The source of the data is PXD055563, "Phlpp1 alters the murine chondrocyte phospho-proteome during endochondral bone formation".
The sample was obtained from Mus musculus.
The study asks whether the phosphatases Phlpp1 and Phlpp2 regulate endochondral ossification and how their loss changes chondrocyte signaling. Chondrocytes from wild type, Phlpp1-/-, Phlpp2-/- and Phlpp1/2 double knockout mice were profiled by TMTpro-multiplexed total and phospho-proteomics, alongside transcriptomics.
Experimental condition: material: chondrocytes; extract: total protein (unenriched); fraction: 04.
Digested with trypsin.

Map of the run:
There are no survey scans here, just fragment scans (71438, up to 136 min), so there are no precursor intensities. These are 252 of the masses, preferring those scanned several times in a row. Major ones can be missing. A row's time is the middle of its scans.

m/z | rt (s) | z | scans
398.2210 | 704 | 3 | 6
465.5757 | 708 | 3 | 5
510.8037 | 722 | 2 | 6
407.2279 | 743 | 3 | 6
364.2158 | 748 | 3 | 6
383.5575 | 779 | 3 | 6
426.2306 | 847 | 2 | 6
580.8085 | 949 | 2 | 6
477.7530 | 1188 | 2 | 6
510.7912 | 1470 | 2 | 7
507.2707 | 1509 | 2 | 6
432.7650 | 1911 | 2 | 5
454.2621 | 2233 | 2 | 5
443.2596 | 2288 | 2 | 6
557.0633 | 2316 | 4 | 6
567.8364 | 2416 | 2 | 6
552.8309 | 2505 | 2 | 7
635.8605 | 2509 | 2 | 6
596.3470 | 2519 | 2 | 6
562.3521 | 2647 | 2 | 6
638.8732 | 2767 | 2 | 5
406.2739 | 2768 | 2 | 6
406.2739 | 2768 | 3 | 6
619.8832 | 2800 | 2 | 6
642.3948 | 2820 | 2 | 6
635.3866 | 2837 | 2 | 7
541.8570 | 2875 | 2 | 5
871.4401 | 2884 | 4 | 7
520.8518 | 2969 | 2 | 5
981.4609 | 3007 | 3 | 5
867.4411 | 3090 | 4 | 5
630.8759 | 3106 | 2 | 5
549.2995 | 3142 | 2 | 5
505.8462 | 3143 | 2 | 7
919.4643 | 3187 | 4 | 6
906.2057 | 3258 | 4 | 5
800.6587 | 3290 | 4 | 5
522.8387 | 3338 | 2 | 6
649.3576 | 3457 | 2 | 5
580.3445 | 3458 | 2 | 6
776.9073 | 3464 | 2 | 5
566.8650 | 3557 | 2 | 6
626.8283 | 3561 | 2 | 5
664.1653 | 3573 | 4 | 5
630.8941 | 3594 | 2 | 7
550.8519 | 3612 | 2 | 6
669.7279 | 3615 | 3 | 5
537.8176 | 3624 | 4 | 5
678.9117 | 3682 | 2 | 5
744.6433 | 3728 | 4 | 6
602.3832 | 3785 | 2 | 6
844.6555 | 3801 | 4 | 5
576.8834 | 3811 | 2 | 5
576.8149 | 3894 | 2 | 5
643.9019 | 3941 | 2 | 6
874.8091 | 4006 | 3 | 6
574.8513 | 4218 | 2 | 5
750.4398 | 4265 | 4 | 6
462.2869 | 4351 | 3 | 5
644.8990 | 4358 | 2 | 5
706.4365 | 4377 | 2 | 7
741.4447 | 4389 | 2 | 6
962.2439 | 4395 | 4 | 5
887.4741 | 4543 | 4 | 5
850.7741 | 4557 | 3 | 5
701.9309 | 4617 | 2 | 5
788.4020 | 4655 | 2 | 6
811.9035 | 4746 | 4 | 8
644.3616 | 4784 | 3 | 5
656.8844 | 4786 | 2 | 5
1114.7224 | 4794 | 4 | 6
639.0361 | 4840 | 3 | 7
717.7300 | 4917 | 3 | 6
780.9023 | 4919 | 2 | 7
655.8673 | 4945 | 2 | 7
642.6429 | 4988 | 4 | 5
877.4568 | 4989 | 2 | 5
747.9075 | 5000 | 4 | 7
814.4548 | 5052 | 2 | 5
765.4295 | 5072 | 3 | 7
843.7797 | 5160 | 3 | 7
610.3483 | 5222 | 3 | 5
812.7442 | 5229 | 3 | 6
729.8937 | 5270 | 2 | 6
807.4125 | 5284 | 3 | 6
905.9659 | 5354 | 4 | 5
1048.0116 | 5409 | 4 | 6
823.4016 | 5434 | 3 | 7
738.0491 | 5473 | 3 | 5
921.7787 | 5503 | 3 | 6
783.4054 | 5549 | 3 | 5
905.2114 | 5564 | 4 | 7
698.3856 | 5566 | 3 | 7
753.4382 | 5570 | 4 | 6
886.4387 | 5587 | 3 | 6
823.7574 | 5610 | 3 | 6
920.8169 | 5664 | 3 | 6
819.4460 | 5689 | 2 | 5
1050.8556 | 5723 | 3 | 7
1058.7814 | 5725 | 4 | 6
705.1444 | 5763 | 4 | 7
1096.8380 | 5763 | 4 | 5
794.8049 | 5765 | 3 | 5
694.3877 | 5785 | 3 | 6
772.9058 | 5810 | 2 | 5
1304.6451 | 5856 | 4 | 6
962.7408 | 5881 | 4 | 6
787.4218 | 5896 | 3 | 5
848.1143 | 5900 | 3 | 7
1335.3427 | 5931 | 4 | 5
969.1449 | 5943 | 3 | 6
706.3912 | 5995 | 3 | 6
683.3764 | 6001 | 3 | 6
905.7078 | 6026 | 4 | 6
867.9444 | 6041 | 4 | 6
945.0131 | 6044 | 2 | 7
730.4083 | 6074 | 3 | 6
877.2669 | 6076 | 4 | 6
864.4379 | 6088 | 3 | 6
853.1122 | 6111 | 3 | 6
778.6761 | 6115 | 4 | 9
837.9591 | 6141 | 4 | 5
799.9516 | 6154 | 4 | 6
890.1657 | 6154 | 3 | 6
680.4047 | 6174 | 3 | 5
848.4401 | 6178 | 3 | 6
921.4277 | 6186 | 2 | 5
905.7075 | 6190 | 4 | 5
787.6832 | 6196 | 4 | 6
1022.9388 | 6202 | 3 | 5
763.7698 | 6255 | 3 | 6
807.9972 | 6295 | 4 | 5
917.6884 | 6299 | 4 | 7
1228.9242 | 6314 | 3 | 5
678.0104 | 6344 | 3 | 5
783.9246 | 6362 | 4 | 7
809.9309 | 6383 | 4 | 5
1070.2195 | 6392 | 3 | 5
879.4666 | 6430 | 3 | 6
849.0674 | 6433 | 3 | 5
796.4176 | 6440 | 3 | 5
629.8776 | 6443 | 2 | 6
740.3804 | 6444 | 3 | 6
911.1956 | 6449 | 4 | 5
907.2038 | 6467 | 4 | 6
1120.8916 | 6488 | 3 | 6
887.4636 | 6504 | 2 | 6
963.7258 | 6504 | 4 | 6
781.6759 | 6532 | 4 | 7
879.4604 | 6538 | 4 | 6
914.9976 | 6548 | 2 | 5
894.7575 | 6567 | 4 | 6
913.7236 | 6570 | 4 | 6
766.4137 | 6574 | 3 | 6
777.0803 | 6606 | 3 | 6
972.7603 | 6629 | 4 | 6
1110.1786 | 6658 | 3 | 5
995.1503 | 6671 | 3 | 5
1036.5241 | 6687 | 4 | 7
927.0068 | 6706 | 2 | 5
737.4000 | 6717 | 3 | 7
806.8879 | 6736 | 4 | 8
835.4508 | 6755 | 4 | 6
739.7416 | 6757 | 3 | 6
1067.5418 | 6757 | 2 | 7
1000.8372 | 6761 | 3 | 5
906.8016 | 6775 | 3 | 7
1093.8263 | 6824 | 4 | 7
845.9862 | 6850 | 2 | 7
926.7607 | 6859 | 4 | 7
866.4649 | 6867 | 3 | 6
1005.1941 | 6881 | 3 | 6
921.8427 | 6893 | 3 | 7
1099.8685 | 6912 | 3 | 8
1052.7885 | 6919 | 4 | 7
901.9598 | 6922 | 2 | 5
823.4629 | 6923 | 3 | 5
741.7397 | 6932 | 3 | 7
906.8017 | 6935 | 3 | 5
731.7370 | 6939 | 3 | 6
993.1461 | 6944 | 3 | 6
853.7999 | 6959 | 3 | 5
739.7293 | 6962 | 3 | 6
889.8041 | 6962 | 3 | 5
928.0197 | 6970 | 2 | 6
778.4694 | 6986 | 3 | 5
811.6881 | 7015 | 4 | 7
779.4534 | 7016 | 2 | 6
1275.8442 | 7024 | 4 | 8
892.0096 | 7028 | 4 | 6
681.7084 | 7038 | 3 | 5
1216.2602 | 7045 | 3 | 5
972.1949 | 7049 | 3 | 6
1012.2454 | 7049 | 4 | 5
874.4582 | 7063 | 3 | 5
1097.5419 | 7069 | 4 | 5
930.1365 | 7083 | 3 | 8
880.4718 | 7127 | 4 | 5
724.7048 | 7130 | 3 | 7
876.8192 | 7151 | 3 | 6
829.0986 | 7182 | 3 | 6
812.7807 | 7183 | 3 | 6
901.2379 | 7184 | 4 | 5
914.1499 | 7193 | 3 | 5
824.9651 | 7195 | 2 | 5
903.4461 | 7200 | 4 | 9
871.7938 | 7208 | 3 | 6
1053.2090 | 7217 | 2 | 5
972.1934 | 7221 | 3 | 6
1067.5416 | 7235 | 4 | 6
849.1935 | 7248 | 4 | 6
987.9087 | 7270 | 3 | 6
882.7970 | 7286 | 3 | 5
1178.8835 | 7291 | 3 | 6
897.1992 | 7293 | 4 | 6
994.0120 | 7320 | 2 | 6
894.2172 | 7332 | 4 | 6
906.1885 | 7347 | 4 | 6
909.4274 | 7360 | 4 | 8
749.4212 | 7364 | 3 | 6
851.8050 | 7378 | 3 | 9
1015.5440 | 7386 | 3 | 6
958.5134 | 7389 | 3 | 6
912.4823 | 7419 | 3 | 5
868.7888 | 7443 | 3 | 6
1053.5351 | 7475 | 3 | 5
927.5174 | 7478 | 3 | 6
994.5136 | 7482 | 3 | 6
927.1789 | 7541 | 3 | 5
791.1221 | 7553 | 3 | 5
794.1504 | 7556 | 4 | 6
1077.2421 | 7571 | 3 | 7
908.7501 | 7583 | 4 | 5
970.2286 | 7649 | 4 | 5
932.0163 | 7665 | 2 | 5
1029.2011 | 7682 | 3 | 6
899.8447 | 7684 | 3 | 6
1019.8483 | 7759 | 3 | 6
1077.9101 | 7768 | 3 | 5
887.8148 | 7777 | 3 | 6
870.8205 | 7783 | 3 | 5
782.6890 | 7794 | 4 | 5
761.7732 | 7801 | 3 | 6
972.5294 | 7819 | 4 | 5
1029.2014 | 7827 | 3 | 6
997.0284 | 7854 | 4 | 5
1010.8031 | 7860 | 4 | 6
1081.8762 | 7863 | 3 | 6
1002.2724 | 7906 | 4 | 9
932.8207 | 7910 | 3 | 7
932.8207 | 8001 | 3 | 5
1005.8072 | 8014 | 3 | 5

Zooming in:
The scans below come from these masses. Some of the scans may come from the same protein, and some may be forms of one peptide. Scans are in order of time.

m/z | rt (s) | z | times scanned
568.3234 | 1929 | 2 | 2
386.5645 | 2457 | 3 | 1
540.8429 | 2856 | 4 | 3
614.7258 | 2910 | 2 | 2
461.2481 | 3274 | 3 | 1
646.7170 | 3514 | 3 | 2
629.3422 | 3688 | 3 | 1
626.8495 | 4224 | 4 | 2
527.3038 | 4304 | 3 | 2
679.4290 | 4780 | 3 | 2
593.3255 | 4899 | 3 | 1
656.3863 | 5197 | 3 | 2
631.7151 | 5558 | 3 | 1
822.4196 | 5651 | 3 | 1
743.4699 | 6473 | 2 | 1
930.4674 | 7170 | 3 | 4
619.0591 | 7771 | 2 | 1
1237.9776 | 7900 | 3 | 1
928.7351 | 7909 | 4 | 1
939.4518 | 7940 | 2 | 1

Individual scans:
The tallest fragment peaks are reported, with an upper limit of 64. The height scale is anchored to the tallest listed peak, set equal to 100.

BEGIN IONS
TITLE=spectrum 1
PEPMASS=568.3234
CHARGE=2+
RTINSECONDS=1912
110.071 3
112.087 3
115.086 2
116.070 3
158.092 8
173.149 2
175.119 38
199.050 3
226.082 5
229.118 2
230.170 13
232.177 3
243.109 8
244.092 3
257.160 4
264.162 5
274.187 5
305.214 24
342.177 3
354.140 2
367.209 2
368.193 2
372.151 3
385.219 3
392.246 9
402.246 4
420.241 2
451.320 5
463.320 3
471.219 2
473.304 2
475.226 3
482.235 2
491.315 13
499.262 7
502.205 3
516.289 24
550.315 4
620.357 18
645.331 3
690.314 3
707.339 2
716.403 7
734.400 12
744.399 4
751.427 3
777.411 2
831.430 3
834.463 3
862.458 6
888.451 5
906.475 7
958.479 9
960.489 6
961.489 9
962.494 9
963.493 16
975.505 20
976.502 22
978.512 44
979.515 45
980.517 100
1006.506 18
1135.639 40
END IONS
Candidate peptides:
1. [+304.2071]-SVENQVR, firm, 99%
Protein: Beclin-1 (Becn1, O88597)
Fragment annotation: immonium R-NH3 112.09; y_1-NH3 158.09; y_1 175.12; y_2-NH3 257.16; y_2 274.19; tag ion 305.21; internal NQV 342.18; internal ENQ-H2O 354.14; internal ENQ 372.15; y_3-NH3 385.22; b_1 392.25; y_3 402.25; a_2 463.32; internal VENQ 471.22; b_2-H2O 473.30; b_2 491.32; y_4-NH3 499.26; y_4 516.29; b_3 620.36; y_5 645.33; b_4 734.40; y_6 744.40; a_5 834.46; b_5 862.46; prec 1135.64

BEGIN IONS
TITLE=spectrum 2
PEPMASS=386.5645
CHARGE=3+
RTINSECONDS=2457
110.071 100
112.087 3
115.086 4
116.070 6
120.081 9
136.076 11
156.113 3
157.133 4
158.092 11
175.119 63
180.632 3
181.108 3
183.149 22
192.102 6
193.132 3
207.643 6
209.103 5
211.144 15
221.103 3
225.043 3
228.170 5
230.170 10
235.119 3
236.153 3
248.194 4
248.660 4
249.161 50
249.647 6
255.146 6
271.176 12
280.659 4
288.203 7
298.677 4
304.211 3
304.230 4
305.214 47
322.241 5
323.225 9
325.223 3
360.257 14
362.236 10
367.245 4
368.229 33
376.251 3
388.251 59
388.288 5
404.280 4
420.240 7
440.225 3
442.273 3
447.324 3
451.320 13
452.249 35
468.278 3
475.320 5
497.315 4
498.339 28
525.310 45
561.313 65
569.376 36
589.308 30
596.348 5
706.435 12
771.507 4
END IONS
Candidate peptides:
1. [+304.2071]-M[+15.9949]HAIPLR, firm, 99%
Protein: Guanine nucleotide-binding protein subunit beta-4 (Gnb4, P29387)
Fragment annotation: immonium H 110.07; immonium R-NH3 112.09; y_1-NH3 158.09; y_1 175.12; internal HA-CO 181.11; internal IP-CO 183.15; y_3(2+) 193.13; internal HA 209.10; internal IP 211.14; y_2-NH3 271.18; y_2 288.20; tag ion 305.21; y_3-H2O 367.25; y_3-NH3 368.23; b_1 452.25; y_4 498.34; b_2-CH4SO 525.31; a_2 561.31; y_5 569.38; b_2 589.31; b_3-CH4SO 596.35; y_6 706.44

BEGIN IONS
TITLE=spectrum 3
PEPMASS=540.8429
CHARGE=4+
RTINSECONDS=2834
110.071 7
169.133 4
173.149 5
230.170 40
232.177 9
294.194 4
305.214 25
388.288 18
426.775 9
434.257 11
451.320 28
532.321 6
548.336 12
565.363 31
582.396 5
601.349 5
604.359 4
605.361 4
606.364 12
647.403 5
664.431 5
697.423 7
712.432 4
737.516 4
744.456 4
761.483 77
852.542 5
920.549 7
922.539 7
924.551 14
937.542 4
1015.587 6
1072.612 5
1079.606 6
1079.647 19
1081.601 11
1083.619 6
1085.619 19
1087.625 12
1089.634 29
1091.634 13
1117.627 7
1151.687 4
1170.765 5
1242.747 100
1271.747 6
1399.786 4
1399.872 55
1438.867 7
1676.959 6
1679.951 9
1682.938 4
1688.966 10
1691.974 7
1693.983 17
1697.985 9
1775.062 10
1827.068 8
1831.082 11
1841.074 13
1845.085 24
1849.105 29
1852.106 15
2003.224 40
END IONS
Candidate peptides:
1. [+304.2071]-K[+304.2071]DK[+304.2071]DPVNK[+304.2071], firm, 99%
Protein: Small ribosomal subunit protein eS25 (Rps25, P62852)
Fragment annotation: tag ion 305.21; b_2(2+) 426.78; y_1 451.32; y_2-NH3 548.34; y_2 565.36; y_3-NH3 647.40; y_3 664.43; b_1 737.52; y_4-NH3 744.46; y_4 761.48; b_2 852.54; b_4 1399.87

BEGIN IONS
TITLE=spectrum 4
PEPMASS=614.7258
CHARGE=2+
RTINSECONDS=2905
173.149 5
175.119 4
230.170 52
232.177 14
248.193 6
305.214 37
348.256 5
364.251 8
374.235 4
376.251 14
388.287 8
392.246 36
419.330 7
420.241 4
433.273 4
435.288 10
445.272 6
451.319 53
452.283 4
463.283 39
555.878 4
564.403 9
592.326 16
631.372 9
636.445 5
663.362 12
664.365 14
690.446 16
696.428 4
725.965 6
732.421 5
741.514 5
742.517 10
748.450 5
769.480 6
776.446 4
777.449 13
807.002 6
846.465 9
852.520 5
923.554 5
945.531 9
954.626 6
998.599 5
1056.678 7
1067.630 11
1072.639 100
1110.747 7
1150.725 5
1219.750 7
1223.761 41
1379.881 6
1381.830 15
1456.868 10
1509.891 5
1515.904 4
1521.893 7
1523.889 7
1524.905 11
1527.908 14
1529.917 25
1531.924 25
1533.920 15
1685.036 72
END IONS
Candidate peptides: no confident match

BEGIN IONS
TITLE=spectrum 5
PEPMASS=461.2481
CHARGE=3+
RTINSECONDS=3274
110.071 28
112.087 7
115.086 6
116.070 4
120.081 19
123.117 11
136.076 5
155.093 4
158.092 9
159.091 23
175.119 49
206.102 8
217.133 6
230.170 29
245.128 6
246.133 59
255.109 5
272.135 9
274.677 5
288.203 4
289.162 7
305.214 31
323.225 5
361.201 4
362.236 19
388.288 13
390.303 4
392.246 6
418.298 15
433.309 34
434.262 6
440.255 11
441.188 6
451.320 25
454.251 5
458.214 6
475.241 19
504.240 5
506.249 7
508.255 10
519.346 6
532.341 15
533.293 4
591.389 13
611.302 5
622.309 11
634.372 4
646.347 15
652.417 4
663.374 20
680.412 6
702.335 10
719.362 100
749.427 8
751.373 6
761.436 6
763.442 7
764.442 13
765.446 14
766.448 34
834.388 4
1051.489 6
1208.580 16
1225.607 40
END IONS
Candidate peptides:
1. [+304.2071]-SRDPFWNR, firm, 99%
Protein: Nuclear pore complex protein Nup155 (Nup155, Q99P88)
Fragment annotation: immonium R-NH3 112.09; immonium F 120.08; y_1-NH3 158.09; immonium W 159.09; y_1 175.12; y_2-NH3 272.14; b_2(2+) 274.68; y_2 289.16; tag ion 305.21; b_1 392.25; b_5(2+) 454.25; y_3-NH3 458.21; y_3 475.24; y_4 622.31; b_3-NH3 646.35; b_3 663.37; y_5-NH3 702.34; y_5 719.36; y_6 834.39

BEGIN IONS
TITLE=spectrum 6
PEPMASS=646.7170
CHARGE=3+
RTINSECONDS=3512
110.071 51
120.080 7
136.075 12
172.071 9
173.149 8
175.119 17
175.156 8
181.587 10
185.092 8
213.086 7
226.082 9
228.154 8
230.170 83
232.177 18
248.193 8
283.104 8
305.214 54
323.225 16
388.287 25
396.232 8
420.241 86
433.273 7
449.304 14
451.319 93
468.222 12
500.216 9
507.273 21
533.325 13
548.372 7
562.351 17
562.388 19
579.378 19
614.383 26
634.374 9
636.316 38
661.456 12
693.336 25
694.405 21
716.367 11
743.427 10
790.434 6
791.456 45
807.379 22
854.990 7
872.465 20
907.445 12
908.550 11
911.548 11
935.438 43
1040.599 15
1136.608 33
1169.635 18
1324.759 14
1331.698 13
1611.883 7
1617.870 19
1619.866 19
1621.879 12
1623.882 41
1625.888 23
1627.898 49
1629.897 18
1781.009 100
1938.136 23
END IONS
Candidate peptides:
1. [+304.2071]-DITK[+304.2071]EEYK[+304.2071], firm, 99%
Protein: Splicing factor, arginine/serine-rich 19 (Scaf1, Q5U4C3)
Fragment annotation: immonium Y 136.08; tag ion 305.21; b_1 420.24; y_1 451.32; b_2 533.33; y_2 614.38; b_3 634.37; y_6-H2O(2+) 694.41; y_3 743.43; y_4 872.47; b_6 1324.76; prec 1938.14

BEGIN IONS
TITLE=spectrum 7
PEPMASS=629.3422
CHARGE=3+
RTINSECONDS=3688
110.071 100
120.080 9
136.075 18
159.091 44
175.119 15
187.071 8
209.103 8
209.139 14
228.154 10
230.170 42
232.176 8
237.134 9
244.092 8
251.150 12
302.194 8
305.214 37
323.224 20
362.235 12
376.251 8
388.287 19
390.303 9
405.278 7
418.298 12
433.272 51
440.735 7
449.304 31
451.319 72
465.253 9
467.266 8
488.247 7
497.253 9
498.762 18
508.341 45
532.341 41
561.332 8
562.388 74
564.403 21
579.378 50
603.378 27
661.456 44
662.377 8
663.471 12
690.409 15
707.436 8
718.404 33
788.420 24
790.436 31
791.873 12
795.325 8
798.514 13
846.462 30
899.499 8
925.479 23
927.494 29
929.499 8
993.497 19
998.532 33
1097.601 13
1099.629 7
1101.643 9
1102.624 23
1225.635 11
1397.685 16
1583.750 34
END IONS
Candidate peptides:
1. [+304.2071]-QVADQM[+15.9949]WQAGK[+304.2071], firm, 99%
Protein: Protein YIPF3 (Yipf3, Q3UDR8)
Fragment annotation: immonium W 159.09; tag ion 305.21; a_1 405.28; b_1 433.27; y_1 451.32; y_2 508.34; b_2 532.34; y_3 579.38; b_3 603.38; y_4-NH3 690.41; y_4 707.44; b_4 718.40; b_5 846.46; b_6-CH4SO 929.50; b_6 993.50

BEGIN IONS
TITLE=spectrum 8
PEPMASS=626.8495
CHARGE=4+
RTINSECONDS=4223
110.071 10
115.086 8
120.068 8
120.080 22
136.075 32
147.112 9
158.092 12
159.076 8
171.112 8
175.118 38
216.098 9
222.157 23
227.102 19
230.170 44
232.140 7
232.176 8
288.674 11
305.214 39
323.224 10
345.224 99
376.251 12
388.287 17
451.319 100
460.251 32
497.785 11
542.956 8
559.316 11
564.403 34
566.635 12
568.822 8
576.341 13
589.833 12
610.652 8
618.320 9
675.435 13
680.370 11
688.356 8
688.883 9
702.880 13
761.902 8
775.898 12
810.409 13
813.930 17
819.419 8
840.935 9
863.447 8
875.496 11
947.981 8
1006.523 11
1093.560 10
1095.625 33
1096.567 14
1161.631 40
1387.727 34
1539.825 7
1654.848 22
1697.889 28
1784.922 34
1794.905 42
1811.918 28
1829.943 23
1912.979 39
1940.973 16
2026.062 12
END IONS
Candidate peptides:
1. [+304.2071]-RDELGFRPEYSASQLK[+304.2071], firm, 99%
Protein: Poly [ADP-ribose] polymerase 1 (Parp1, P11103)
Fragment annotation: immonium F 120.08; immonium Y 136.08; b_2(2+) 288.67; tag ion 305.21; y_1 451.32; b_2-NH3 559.32; y_2 564.40; b_2 576.34; b_7(2+) 589.83; y_3-NH3 675.44; b_3-NH3 688.36; b_9(2+) 702.88; b_10-NH3(2+) 775.90; b_11-NH3(2+) 819.42; b_12(2+) 863.45; b_5 875.50; b_7-NH3 1161.63; b_9-NH3 1387.73; b_11 1654.85; b_13-H2O 1794.91; a_14 1912.98; b_14 1940.97; y_15-H2O 2026.06

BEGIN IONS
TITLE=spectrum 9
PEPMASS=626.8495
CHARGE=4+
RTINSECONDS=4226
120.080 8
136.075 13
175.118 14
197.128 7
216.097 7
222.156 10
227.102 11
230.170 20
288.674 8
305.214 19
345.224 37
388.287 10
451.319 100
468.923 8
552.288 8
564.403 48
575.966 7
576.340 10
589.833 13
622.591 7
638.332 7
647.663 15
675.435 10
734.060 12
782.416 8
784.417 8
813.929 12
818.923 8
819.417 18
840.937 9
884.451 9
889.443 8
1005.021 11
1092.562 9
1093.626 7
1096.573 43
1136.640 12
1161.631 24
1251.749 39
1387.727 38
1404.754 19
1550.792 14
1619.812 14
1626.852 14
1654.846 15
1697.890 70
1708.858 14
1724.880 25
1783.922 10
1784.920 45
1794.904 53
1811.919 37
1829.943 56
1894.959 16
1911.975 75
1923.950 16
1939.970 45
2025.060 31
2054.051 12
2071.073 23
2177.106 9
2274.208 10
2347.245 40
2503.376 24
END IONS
Same precursor as scan 8 and at about the same time. Shared peaks include scan 8's b_2, b_2(2+), b_7(2+), b_11, y_1 and y_2.
Candidate peptides:
1. [+304.2071]-RDELGFRPEYSASQLK[+304.2071], firm, 99%
Protein: Poly [ADP-ribose] polymerase 1 (Parp1, P11103)
Fragment annotation: immonium F 120.08; immonium Y 136.08; internal SQ 216.10; internal PE 227.10; b_2(2+) 288.67; tag ion 305.21; y_1 451.32; b_9(3+) 468.92; b_11(3+) 552.29; y_2 564.40; b_12(3+) 575.97; b_2 576.34; b_7(2+) 589.83; prec-NH3(4+) 622.59; b_14(3+) 647.66; y_3-NH3 675.44; b_10(2+) 784.42; b_11-H2O(2+) 818.92; b_11-NH3(2+) 819.42; b_7-NH3 1161.63; b_9-NH3 1387.73; b_9 1404.75; b_10-NH3 1550.79; a_11 1626.85; b_11 1654.85; b_12-NH3 1708.86; b_13-H2O 1794.90; b_14-NH3 1923.95; b_15 2054.05

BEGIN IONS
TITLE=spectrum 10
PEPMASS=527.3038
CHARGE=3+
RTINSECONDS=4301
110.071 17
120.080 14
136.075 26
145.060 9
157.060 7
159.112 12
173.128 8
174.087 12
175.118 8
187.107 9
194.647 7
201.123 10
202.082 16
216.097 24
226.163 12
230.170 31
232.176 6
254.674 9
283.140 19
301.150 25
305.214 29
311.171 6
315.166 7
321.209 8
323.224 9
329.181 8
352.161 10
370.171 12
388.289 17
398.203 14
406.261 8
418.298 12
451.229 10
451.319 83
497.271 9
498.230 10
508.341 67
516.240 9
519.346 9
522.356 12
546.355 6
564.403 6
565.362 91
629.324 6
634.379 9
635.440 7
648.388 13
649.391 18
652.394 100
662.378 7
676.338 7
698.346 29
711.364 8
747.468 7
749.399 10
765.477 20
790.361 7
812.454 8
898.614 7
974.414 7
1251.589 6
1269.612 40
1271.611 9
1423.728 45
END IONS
Candidate peptides:
1. NSVSQISVLSGGK[+304.2071], firm, 99%
Protein: Actin-related protein 2/3 complex subunit 1B (Arpc1b, Q9WV32)
Fragment annotation: internal SG 145.06; internal SV-CO 159.11; internal IS-CO 173.13; a_2 174.09; internal SV 187.11; internal IS 201.12; b_2 202.08; internal SQ 216.10; y_1(2+) 226.16; y_2(2+) 254.67; b_3-H2O 283.14; b_3 301.15; tag ion 305.21; internal SQI-H2O 311.17; internal VSQ 315.17; internal SQI 329.18; b_4-H2O 370.17; y_1 451.32; b_5-H2O 498.23; y_2 508.34; b_5 516.24; y_3 565.36; b_6 629.32; y_4-H2O 634.38; y_4 652.39; b_7-H2O 698.35; y_5-H2O 747.47; y_5 765.48

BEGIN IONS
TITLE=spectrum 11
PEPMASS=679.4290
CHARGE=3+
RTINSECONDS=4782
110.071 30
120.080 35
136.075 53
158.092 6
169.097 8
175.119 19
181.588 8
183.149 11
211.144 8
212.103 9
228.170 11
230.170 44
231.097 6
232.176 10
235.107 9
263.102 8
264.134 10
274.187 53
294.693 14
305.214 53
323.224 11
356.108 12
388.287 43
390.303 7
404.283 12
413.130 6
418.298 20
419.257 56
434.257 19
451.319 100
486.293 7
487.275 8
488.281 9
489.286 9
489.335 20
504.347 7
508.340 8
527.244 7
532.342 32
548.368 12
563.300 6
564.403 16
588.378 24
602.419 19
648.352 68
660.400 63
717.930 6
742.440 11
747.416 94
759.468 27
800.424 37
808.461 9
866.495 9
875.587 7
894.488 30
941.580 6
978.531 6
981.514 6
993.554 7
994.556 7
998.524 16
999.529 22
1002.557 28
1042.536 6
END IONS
Candidate peptides:
1. [+304.2071]-LAIK[+304.2071]PYYQK[+304.2071], firm, 98%
Protein: Splicing factor, arginine/serine-rich 19 (Scaf1, Q5U4C3)
Fragment annotation: immonium Y 136.08; tag ion 305.21; a_1 390.30; b_1 418.30; y_1 451.32; b_2 489.34; b_3 602.42; y_6(2+) 717.93; y_3 742.44; y_5 1002.56
Probably co-isolated: [+304.2071]-EVDVFVSM[+15.9949]GYHK[+304.2071] (3+), giving y_2 588.38; b_3 648.35; b_4 747.42; y_4 808.46; b_5 894.49; b_6 993.55; y_6 1042.54

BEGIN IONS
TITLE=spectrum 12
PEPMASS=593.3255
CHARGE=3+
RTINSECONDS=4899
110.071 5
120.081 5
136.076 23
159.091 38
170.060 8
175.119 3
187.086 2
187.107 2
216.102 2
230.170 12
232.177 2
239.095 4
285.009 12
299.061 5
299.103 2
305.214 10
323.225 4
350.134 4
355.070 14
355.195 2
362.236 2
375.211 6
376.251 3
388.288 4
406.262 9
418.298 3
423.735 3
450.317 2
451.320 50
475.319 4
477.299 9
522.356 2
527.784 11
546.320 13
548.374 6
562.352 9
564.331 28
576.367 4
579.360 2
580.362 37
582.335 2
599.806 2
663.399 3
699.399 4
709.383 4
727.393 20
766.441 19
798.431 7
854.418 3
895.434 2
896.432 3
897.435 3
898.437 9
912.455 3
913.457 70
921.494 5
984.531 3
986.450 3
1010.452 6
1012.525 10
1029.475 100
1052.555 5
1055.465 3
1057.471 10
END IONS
Candidate peptides:
1. [+304.2071]-TASYADVWEK[+304.2071], firm, 99%
Protein: Glycosyltransferase 8 domain-containing protein 1 (Glt8d1, Q6NSU3)
Fragment annotation: immonium Y 136.08; immonium W 159.09; tag ion 305.21; internal YAD 350.13; y_3-NH3(2+) 375.21; b_1 406.26; y_1 451.32; b_2 477.30; b_3-H2O 546.32; y_2-H2O 562.35; b_3 564.33; y_2 580.36; a_4 699.40; b_4-H2O 709.38; b_4 727.39; y_3 766.44; b_5 798.43; b_6 913.46; a_7 984.53; b_7 1012.53

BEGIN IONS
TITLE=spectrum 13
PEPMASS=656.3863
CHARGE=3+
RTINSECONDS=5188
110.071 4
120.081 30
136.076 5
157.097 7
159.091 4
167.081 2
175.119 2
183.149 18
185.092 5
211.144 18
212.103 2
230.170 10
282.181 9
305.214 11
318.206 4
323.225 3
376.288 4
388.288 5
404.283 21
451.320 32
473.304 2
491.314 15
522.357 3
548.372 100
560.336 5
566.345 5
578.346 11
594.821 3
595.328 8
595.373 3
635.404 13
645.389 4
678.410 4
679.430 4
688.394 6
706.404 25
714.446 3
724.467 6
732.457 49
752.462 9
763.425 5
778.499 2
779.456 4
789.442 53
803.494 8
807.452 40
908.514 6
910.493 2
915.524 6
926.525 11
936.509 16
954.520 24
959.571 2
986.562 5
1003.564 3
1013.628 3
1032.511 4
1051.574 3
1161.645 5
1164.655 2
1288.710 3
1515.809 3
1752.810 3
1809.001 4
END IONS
Candidate peptides:
1. [+304.2071]-VSSQTFPLAPSPK[+304.2071], firm, 99%
Protein: ATP synthase F(0) complex subunit 8 (Mtatp8, P03930)
Fragment annotation: immonium F 120.08; internal PS-CO 157.10; internal PS-H2O 167.08; internal PL-CO 183.15; internal PS 185.09; internal PL 211.14; internal PLA 282.18; tag ion 305.21; y_3(2+) 318.21; a_1 376.29; b_1 404.28; y_1 451.32; b_2-H2O 473.30; b_2 491.31; y_2 548.37; b_3-H2O 560.34; b_3 578.35; y_3 635.40; a_4 678.41; b_4-H2O 688.39; b_4 706.40; y_4-H2O 714.45; y_4 732.46; a_5 779.46; b_5-H2O 789.44; y_5 803.49; b_5 807.45; a_6 926.53; b_6-H2O 936.51; b_6 954.52; y_7 1013.63; b_7 1051.57; b_8 1164.66

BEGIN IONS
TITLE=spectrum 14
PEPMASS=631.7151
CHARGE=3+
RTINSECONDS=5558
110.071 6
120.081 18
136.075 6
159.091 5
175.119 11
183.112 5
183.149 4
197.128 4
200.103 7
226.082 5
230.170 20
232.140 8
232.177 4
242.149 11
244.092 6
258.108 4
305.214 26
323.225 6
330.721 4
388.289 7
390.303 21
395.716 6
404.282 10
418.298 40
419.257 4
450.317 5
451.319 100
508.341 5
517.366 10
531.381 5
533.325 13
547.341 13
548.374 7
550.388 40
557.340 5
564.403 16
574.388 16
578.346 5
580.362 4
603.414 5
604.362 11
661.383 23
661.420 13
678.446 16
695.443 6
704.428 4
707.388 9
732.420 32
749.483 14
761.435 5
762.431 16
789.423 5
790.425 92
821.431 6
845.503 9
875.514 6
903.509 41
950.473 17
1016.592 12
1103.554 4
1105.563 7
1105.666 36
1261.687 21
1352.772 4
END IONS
Candidate peptides:
1. [+304.2071]-LENEILQAQVK[+304.2071], firm, 99%
Protein: Retrotransposon Gag-like protein 3 (Rtl3, Q6P1Y1)
Fragment annotation: internal QA 200.10; internal EN-H2O 226.08; internal LQ 242.15; internal EN 244.09; tag ion 305.21; a_1 390.30; b_1 418.30; y_1 451.32; b_2 547.34; y_2 550.39; b_3 661.38; y_3-NH3 661.42; y_3 678.45; y_4 749.48; a_4 762.43; b_4 790.43; a_5 875.51; b_5 903.51; b_6 1016.59
Probably co-isolated: [+304.2071]-TTAENEFVMLK[+304.2071] (3+), giving y_2 564.40; b_3 578.35; y_3 695.44; b_4 707.39; b_5 821.43; b_6 950.47

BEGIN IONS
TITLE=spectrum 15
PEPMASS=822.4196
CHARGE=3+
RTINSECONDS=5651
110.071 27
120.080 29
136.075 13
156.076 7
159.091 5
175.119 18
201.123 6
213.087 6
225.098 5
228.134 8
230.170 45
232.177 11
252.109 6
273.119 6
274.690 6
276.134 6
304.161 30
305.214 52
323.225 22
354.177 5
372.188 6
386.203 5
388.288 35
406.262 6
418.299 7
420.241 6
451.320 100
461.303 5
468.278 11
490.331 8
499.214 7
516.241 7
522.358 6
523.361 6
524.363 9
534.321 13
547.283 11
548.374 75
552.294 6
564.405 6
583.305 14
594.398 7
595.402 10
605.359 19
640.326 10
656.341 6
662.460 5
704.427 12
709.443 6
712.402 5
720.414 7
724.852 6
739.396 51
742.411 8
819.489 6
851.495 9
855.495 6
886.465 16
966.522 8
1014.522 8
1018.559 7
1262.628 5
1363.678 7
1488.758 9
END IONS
Candidate peptides:
1. [+304.2071]-TQAVFNHTEDYILLPDER, good, 90%
Protein: Cleavage stimulation factor subunit 1 (Cstf1, Q99LC2)
Fragment annotation: immonium H 110.07; immonium F 120.08; immonium Y 136.08; y_1 175.12; y_2 304.16; tag ion 305.21; b_1 406.26; y_4-NH3 499.21; y_4 516.24; b_2 534.32; b_3 605.36; b_4 704.43; y_6 742.41; b_5 851.50; y_7 855.50; b_14-H2O(2+) 966.52; y_8 1018.56; y_10 1262.63; y_11 1363.68

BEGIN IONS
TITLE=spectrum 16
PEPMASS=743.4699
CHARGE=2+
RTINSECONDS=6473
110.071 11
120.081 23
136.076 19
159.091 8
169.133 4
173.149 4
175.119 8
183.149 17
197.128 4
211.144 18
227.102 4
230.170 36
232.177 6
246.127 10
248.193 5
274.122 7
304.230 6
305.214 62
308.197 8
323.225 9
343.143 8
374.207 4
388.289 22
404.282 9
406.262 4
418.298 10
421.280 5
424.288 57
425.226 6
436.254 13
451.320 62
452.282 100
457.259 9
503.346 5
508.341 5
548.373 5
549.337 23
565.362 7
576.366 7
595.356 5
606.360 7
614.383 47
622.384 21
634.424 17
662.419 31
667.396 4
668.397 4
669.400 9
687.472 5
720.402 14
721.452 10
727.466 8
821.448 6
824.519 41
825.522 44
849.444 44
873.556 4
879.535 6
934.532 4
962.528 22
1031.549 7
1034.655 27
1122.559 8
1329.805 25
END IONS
Candidate peptides:
1. [+304.2071]-FPLPIYK[+304.2071], firm, 99%
Protein: Solute carrier family 23 member 2 (Slc23a2, Q9EPR4)
Fragment annotation: immonium F 120.08; immonium Y 136.08; internal PL-CO 183.15; internal PL 211.14; tag ion 305.21; internal PLP 308.20; internal PIY 374.21; internal PLPI 421.28; a_1 424.29; y_1 451.32; b_1 452.28; b_2 549.34; y_2 614.38; a_3 634.42; b_3 662.42; y_3 727.47; y_4 824.52; y_4 isotope 825.52; y_6 1034.66

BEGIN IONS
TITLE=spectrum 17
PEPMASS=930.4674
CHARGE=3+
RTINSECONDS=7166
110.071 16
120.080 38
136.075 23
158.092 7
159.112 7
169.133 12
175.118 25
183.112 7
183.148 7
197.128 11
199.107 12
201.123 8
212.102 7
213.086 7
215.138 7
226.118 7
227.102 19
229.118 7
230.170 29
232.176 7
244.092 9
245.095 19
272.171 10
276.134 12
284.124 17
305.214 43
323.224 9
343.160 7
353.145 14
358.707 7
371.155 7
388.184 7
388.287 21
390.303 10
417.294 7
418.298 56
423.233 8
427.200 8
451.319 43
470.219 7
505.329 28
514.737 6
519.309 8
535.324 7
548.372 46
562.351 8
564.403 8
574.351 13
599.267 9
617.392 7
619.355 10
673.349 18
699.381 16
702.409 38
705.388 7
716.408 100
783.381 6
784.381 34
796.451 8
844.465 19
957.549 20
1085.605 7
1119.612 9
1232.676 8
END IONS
Candidate peptides:
1. [+304.2071]-LSC[+47.9847]QPM[+15.9949]LSVDDFQLQPPVTFR, fair, 80%
2. [+304.2071]-LSC[+47.9847]QP[+15.9949]MLSVDDFQLQPPVTFR, speculative, 5%
Positional isomers that this scan does not fully resolve.
Protein: Nucleoplasmin-3 (Npm3, Q9CPP0)
Fragment annotation (first sequence): immonium F 120.08; y_1-NH3 158.09; y_1 175.12; tag ion 305.21; y_6(2+) 358.71; a_1 390.30; b_1 418.30; y_3 423.23; b_2 505.33; y_5 619.36; y_6-NH3 699.38; y_6 716.41; b_4 784.38; y_7 844.47; y_8 957.55; y_9 1085.61; y_10 1232.68

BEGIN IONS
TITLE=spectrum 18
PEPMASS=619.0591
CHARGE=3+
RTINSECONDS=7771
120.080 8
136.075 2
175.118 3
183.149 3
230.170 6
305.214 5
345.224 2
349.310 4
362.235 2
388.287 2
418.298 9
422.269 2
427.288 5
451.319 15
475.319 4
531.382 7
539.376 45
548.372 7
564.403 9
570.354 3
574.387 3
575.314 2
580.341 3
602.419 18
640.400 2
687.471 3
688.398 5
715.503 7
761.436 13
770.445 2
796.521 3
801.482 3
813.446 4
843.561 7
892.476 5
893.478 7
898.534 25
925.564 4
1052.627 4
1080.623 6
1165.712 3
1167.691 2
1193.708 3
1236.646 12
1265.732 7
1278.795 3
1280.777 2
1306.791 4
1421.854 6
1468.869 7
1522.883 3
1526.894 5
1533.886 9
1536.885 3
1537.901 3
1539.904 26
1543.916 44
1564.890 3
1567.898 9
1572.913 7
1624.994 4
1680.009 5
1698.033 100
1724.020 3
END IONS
Candidate peptides:
1. [+304.2071]-LIALQIPLLTEGIR as its M+1 isotope, fair, 80%
2. [+304.2071]-LIALQ[+0.9840]IPLLTEGIR, speculative, 10%
Either deamidation, or the instrument picked a heavier isotope.
Protein: Dedicator of cytokinesis protein 5 (Dock5, B2RY04)
Fragment annotation (first sequence): y_1 175.12; tag ion 305.21; y_3 345.22; b_1 418.30; b_2 531.38; y_5 575.31; b_3 602.42; y_6 688.40; b_4 715.50; y_7 801.48; b_5 843.56; y_8 898.53

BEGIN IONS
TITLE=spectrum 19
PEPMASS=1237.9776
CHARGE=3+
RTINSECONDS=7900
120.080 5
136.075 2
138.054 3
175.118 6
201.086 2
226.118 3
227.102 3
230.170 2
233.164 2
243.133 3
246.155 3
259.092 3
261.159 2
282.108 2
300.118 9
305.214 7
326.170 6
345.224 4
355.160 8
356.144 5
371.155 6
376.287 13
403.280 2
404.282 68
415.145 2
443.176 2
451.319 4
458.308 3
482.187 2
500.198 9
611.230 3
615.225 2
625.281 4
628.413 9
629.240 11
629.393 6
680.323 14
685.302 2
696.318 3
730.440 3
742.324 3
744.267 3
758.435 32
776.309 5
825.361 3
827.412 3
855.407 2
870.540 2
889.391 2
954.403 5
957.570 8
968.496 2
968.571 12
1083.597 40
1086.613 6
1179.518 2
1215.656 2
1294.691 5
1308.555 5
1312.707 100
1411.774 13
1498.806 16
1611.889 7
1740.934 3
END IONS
Candidate peptides:
1. [+304.2071]-VPQEPLDPSDAEEFLELSVPEESLEGLIVAR, firm, 99%
Protein: Retrotransposon Gag-like protein 3 (Rtl3, Q6P1Y1)
Fragment annotation: immonium F 120.08; y_1 175.12; internal AE 201.09; internal PQ 226.12; internal EP 227.10; internal FL-CO 233.16; internal LE 243.13; y_2 246.16; internal EE 259.09; internal FL 261.16; internal DPS-H2O 282.11; internal DPS 300.12; tag ion 305.21; internal PLD 326.17; y_3 345.22; internal PQE 355.16; internal PEE 356.14; internal PSDA 371.16; a_1 376.29; b_1 404.28; internal DPSD 415.15; internal PEES 443.18; y_4 458.31; internal PSDAE 500.20; internal PLDPSD 625.28; y_6 628.41; internal PSDAEE 629.24; b_3 629.39; internal PQEPLD 680.32; internal PEESLE 685.30; a_4 730.44; b_4 758.44; y_8 870.54; y_9 957.57; b_6 968.57; b_7 1083.60; y_10 1086.61; y_11 1215.66; y_12-H2O 1294.69; y_12 1312.71; y_13 1411.77; y_14 1498.81; y_15 1611.89; y_16 1740.93

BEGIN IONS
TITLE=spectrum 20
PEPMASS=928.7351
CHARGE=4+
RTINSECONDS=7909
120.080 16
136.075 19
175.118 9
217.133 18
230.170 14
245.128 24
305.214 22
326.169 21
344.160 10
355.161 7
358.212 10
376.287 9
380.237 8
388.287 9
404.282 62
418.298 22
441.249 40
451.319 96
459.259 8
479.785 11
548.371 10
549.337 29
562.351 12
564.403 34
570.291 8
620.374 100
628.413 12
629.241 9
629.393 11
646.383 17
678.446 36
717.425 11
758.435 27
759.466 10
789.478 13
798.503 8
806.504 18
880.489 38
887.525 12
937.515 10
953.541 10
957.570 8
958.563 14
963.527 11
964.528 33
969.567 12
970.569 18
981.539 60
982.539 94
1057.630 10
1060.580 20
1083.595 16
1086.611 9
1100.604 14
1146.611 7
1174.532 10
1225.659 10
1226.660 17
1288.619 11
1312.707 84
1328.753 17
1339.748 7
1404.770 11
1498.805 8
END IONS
The same neutral mass as scan 19, in a different charge state and at about the same time. Shared peaks include scan 19's b_4, b_7, y_1, y_6, y_9, y_10, y_12 and y_14.
Candidate peptides:
1. [+304.2071]-VPQEPLDPSDAEEFLELSVPEESLEGLIVAR, good, 90%
Protein: Retrotransposon Gag-like protein 3 (Rtl3, Q6P1Y1)
Fragment annotation: immonium F 120.08; y_1 175.12; tag ion 305.21; a_1 376.29; b_1 404.28; y_6 628.41; b_3 629.39; b_4 758.44; y_9 957.57; b_7 1083.60; y_10 1086.61; y_12 1312.71; y_14 1498.81

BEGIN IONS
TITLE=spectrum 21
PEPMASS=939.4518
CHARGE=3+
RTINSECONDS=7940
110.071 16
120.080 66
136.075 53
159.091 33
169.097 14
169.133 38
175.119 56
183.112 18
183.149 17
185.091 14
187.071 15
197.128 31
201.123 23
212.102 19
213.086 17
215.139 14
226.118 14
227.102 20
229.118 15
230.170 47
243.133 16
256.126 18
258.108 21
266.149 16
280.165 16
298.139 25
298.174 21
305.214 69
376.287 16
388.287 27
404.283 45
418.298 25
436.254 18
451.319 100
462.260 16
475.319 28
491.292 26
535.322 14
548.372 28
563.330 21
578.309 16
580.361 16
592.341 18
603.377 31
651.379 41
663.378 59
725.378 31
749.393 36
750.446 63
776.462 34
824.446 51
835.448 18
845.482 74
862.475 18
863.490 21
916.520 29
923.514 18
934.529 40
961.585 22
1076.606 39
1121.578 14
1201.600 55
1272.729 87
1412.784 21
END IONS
Candidate peptides:
1. [+304.2071]-MVLQSALQDTPETAENM[+15.9949]VEM[+15.9949]SR, fair, 75%
Protein: MAS-related GPR, member A9 (Mrgpra9, A0A140T8U8), if the peptide is right
Fragment annotation: y_1 175.12; tag ion 305.21; b_1 436.25; b_2 535.32; b_4 776.46; b_5-H2O 845.48; b_5 863.49; b_6-H2O 916.52; b_6 934.53

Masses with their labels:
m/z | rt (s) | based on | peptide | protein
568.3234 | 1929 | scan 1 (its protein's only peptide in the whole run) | [+304.2071]-SVENQVR | Becn1 (rests on one peptide)
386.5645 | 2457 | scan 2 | [+304.2071]-M[+15.9949]HAIPLR | Gnb4
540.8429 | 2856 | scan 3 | [+304.2071]-K[+304.2071]DK[+304.2071]DPVNK[+304.2071] | Rps25
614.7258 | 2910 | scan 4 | no label | -
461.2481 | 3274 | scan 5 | [+304.2071]-SRDPFWNR | Nup155
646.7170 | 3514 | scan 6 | [+304.2071]-DITK[+304.2071]EEYK[+304.2071] | Scaf1
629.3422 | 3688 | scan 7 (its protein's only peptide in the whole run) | [+304.2071]-QVADQM[+15.9949]WQAGK[+304.2071] | Yipf3 (rests on one peptide)
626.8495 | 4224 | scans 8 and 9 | [+304.2071]-RDELGFRPEYSASQLK[+304.2071] | Parp1
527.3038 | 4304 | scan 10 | NSVSQISVLSGGK[+304.2071] | Arpc1b
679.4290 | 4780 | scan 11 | [+304.2071]-LAIK[+304.2071]PYYQK[+304.2071] | Scaf1
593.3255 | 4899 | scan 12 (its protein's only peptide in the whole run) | [+304.2071]-TASYADVWEK[+304.2071] | Glt8d1 (rests on one peptide)
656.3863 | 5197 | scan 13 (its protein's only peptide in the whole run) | [+304.2071]-VSSQTFPLAPSPK[+304.2071] | Mtatp8 (rests on one peptide)
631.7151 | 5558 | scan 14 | [+304.2071]-LENEILQAQVK[+304.2071] | Rtl3
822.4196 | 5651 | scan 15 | [+304.2071]-TQAVFNHTEDYILLPDER | Cstf1
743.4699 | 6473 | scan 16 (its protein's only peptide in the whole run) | [+304.2071]-FPLPIYK[+304.2071] | Slc23a2 (rests on one peptide)
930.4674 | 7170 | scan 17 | [+304.2071]-LSC[+47.9847]QPM[+15.9949]LSVDDFQLQPPVTFR (site uncertain) | Npm3
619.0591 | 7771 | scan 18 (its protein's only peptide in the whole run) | [+304.2071]-LIALQIPLLTEGIR as its M+1 isotope (uncertain) | Dock5 (rests on one peptide)
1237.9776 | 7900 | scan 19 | [+304.2071]-VPQEPLDPSDAEEFLELSVPEESLEGLIVAR | Rtl3
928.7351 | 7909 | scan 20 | [+304.2071]-VPQEPLDPSDAEEFLELSVPEESLEGLIVAR | Rtl3
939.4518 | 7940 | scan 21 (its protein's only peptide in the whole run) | [+304.2071]-MVLQSALQDTPETAENM[+15.9949]VEM[+15.9949]SR (uncertain) | Mrgpra9, if the peptide is right (rests on one peptide)

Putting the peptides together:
- Scans 6 and 11: 2 peptides of Splicing factor, arginine/serine-rich 19 (Scaf1, Q5U4C3). These scans cover residues 1167-1175 and 1177-1184 of its 1256 residues.
- Scans 14, 19 and 20: 2 peptides of Retrotransposon Gag-like protein 3 (Rtl3, Q6P1Y1). These scans cover residues 14-24 and 267-297 of its 553 residues.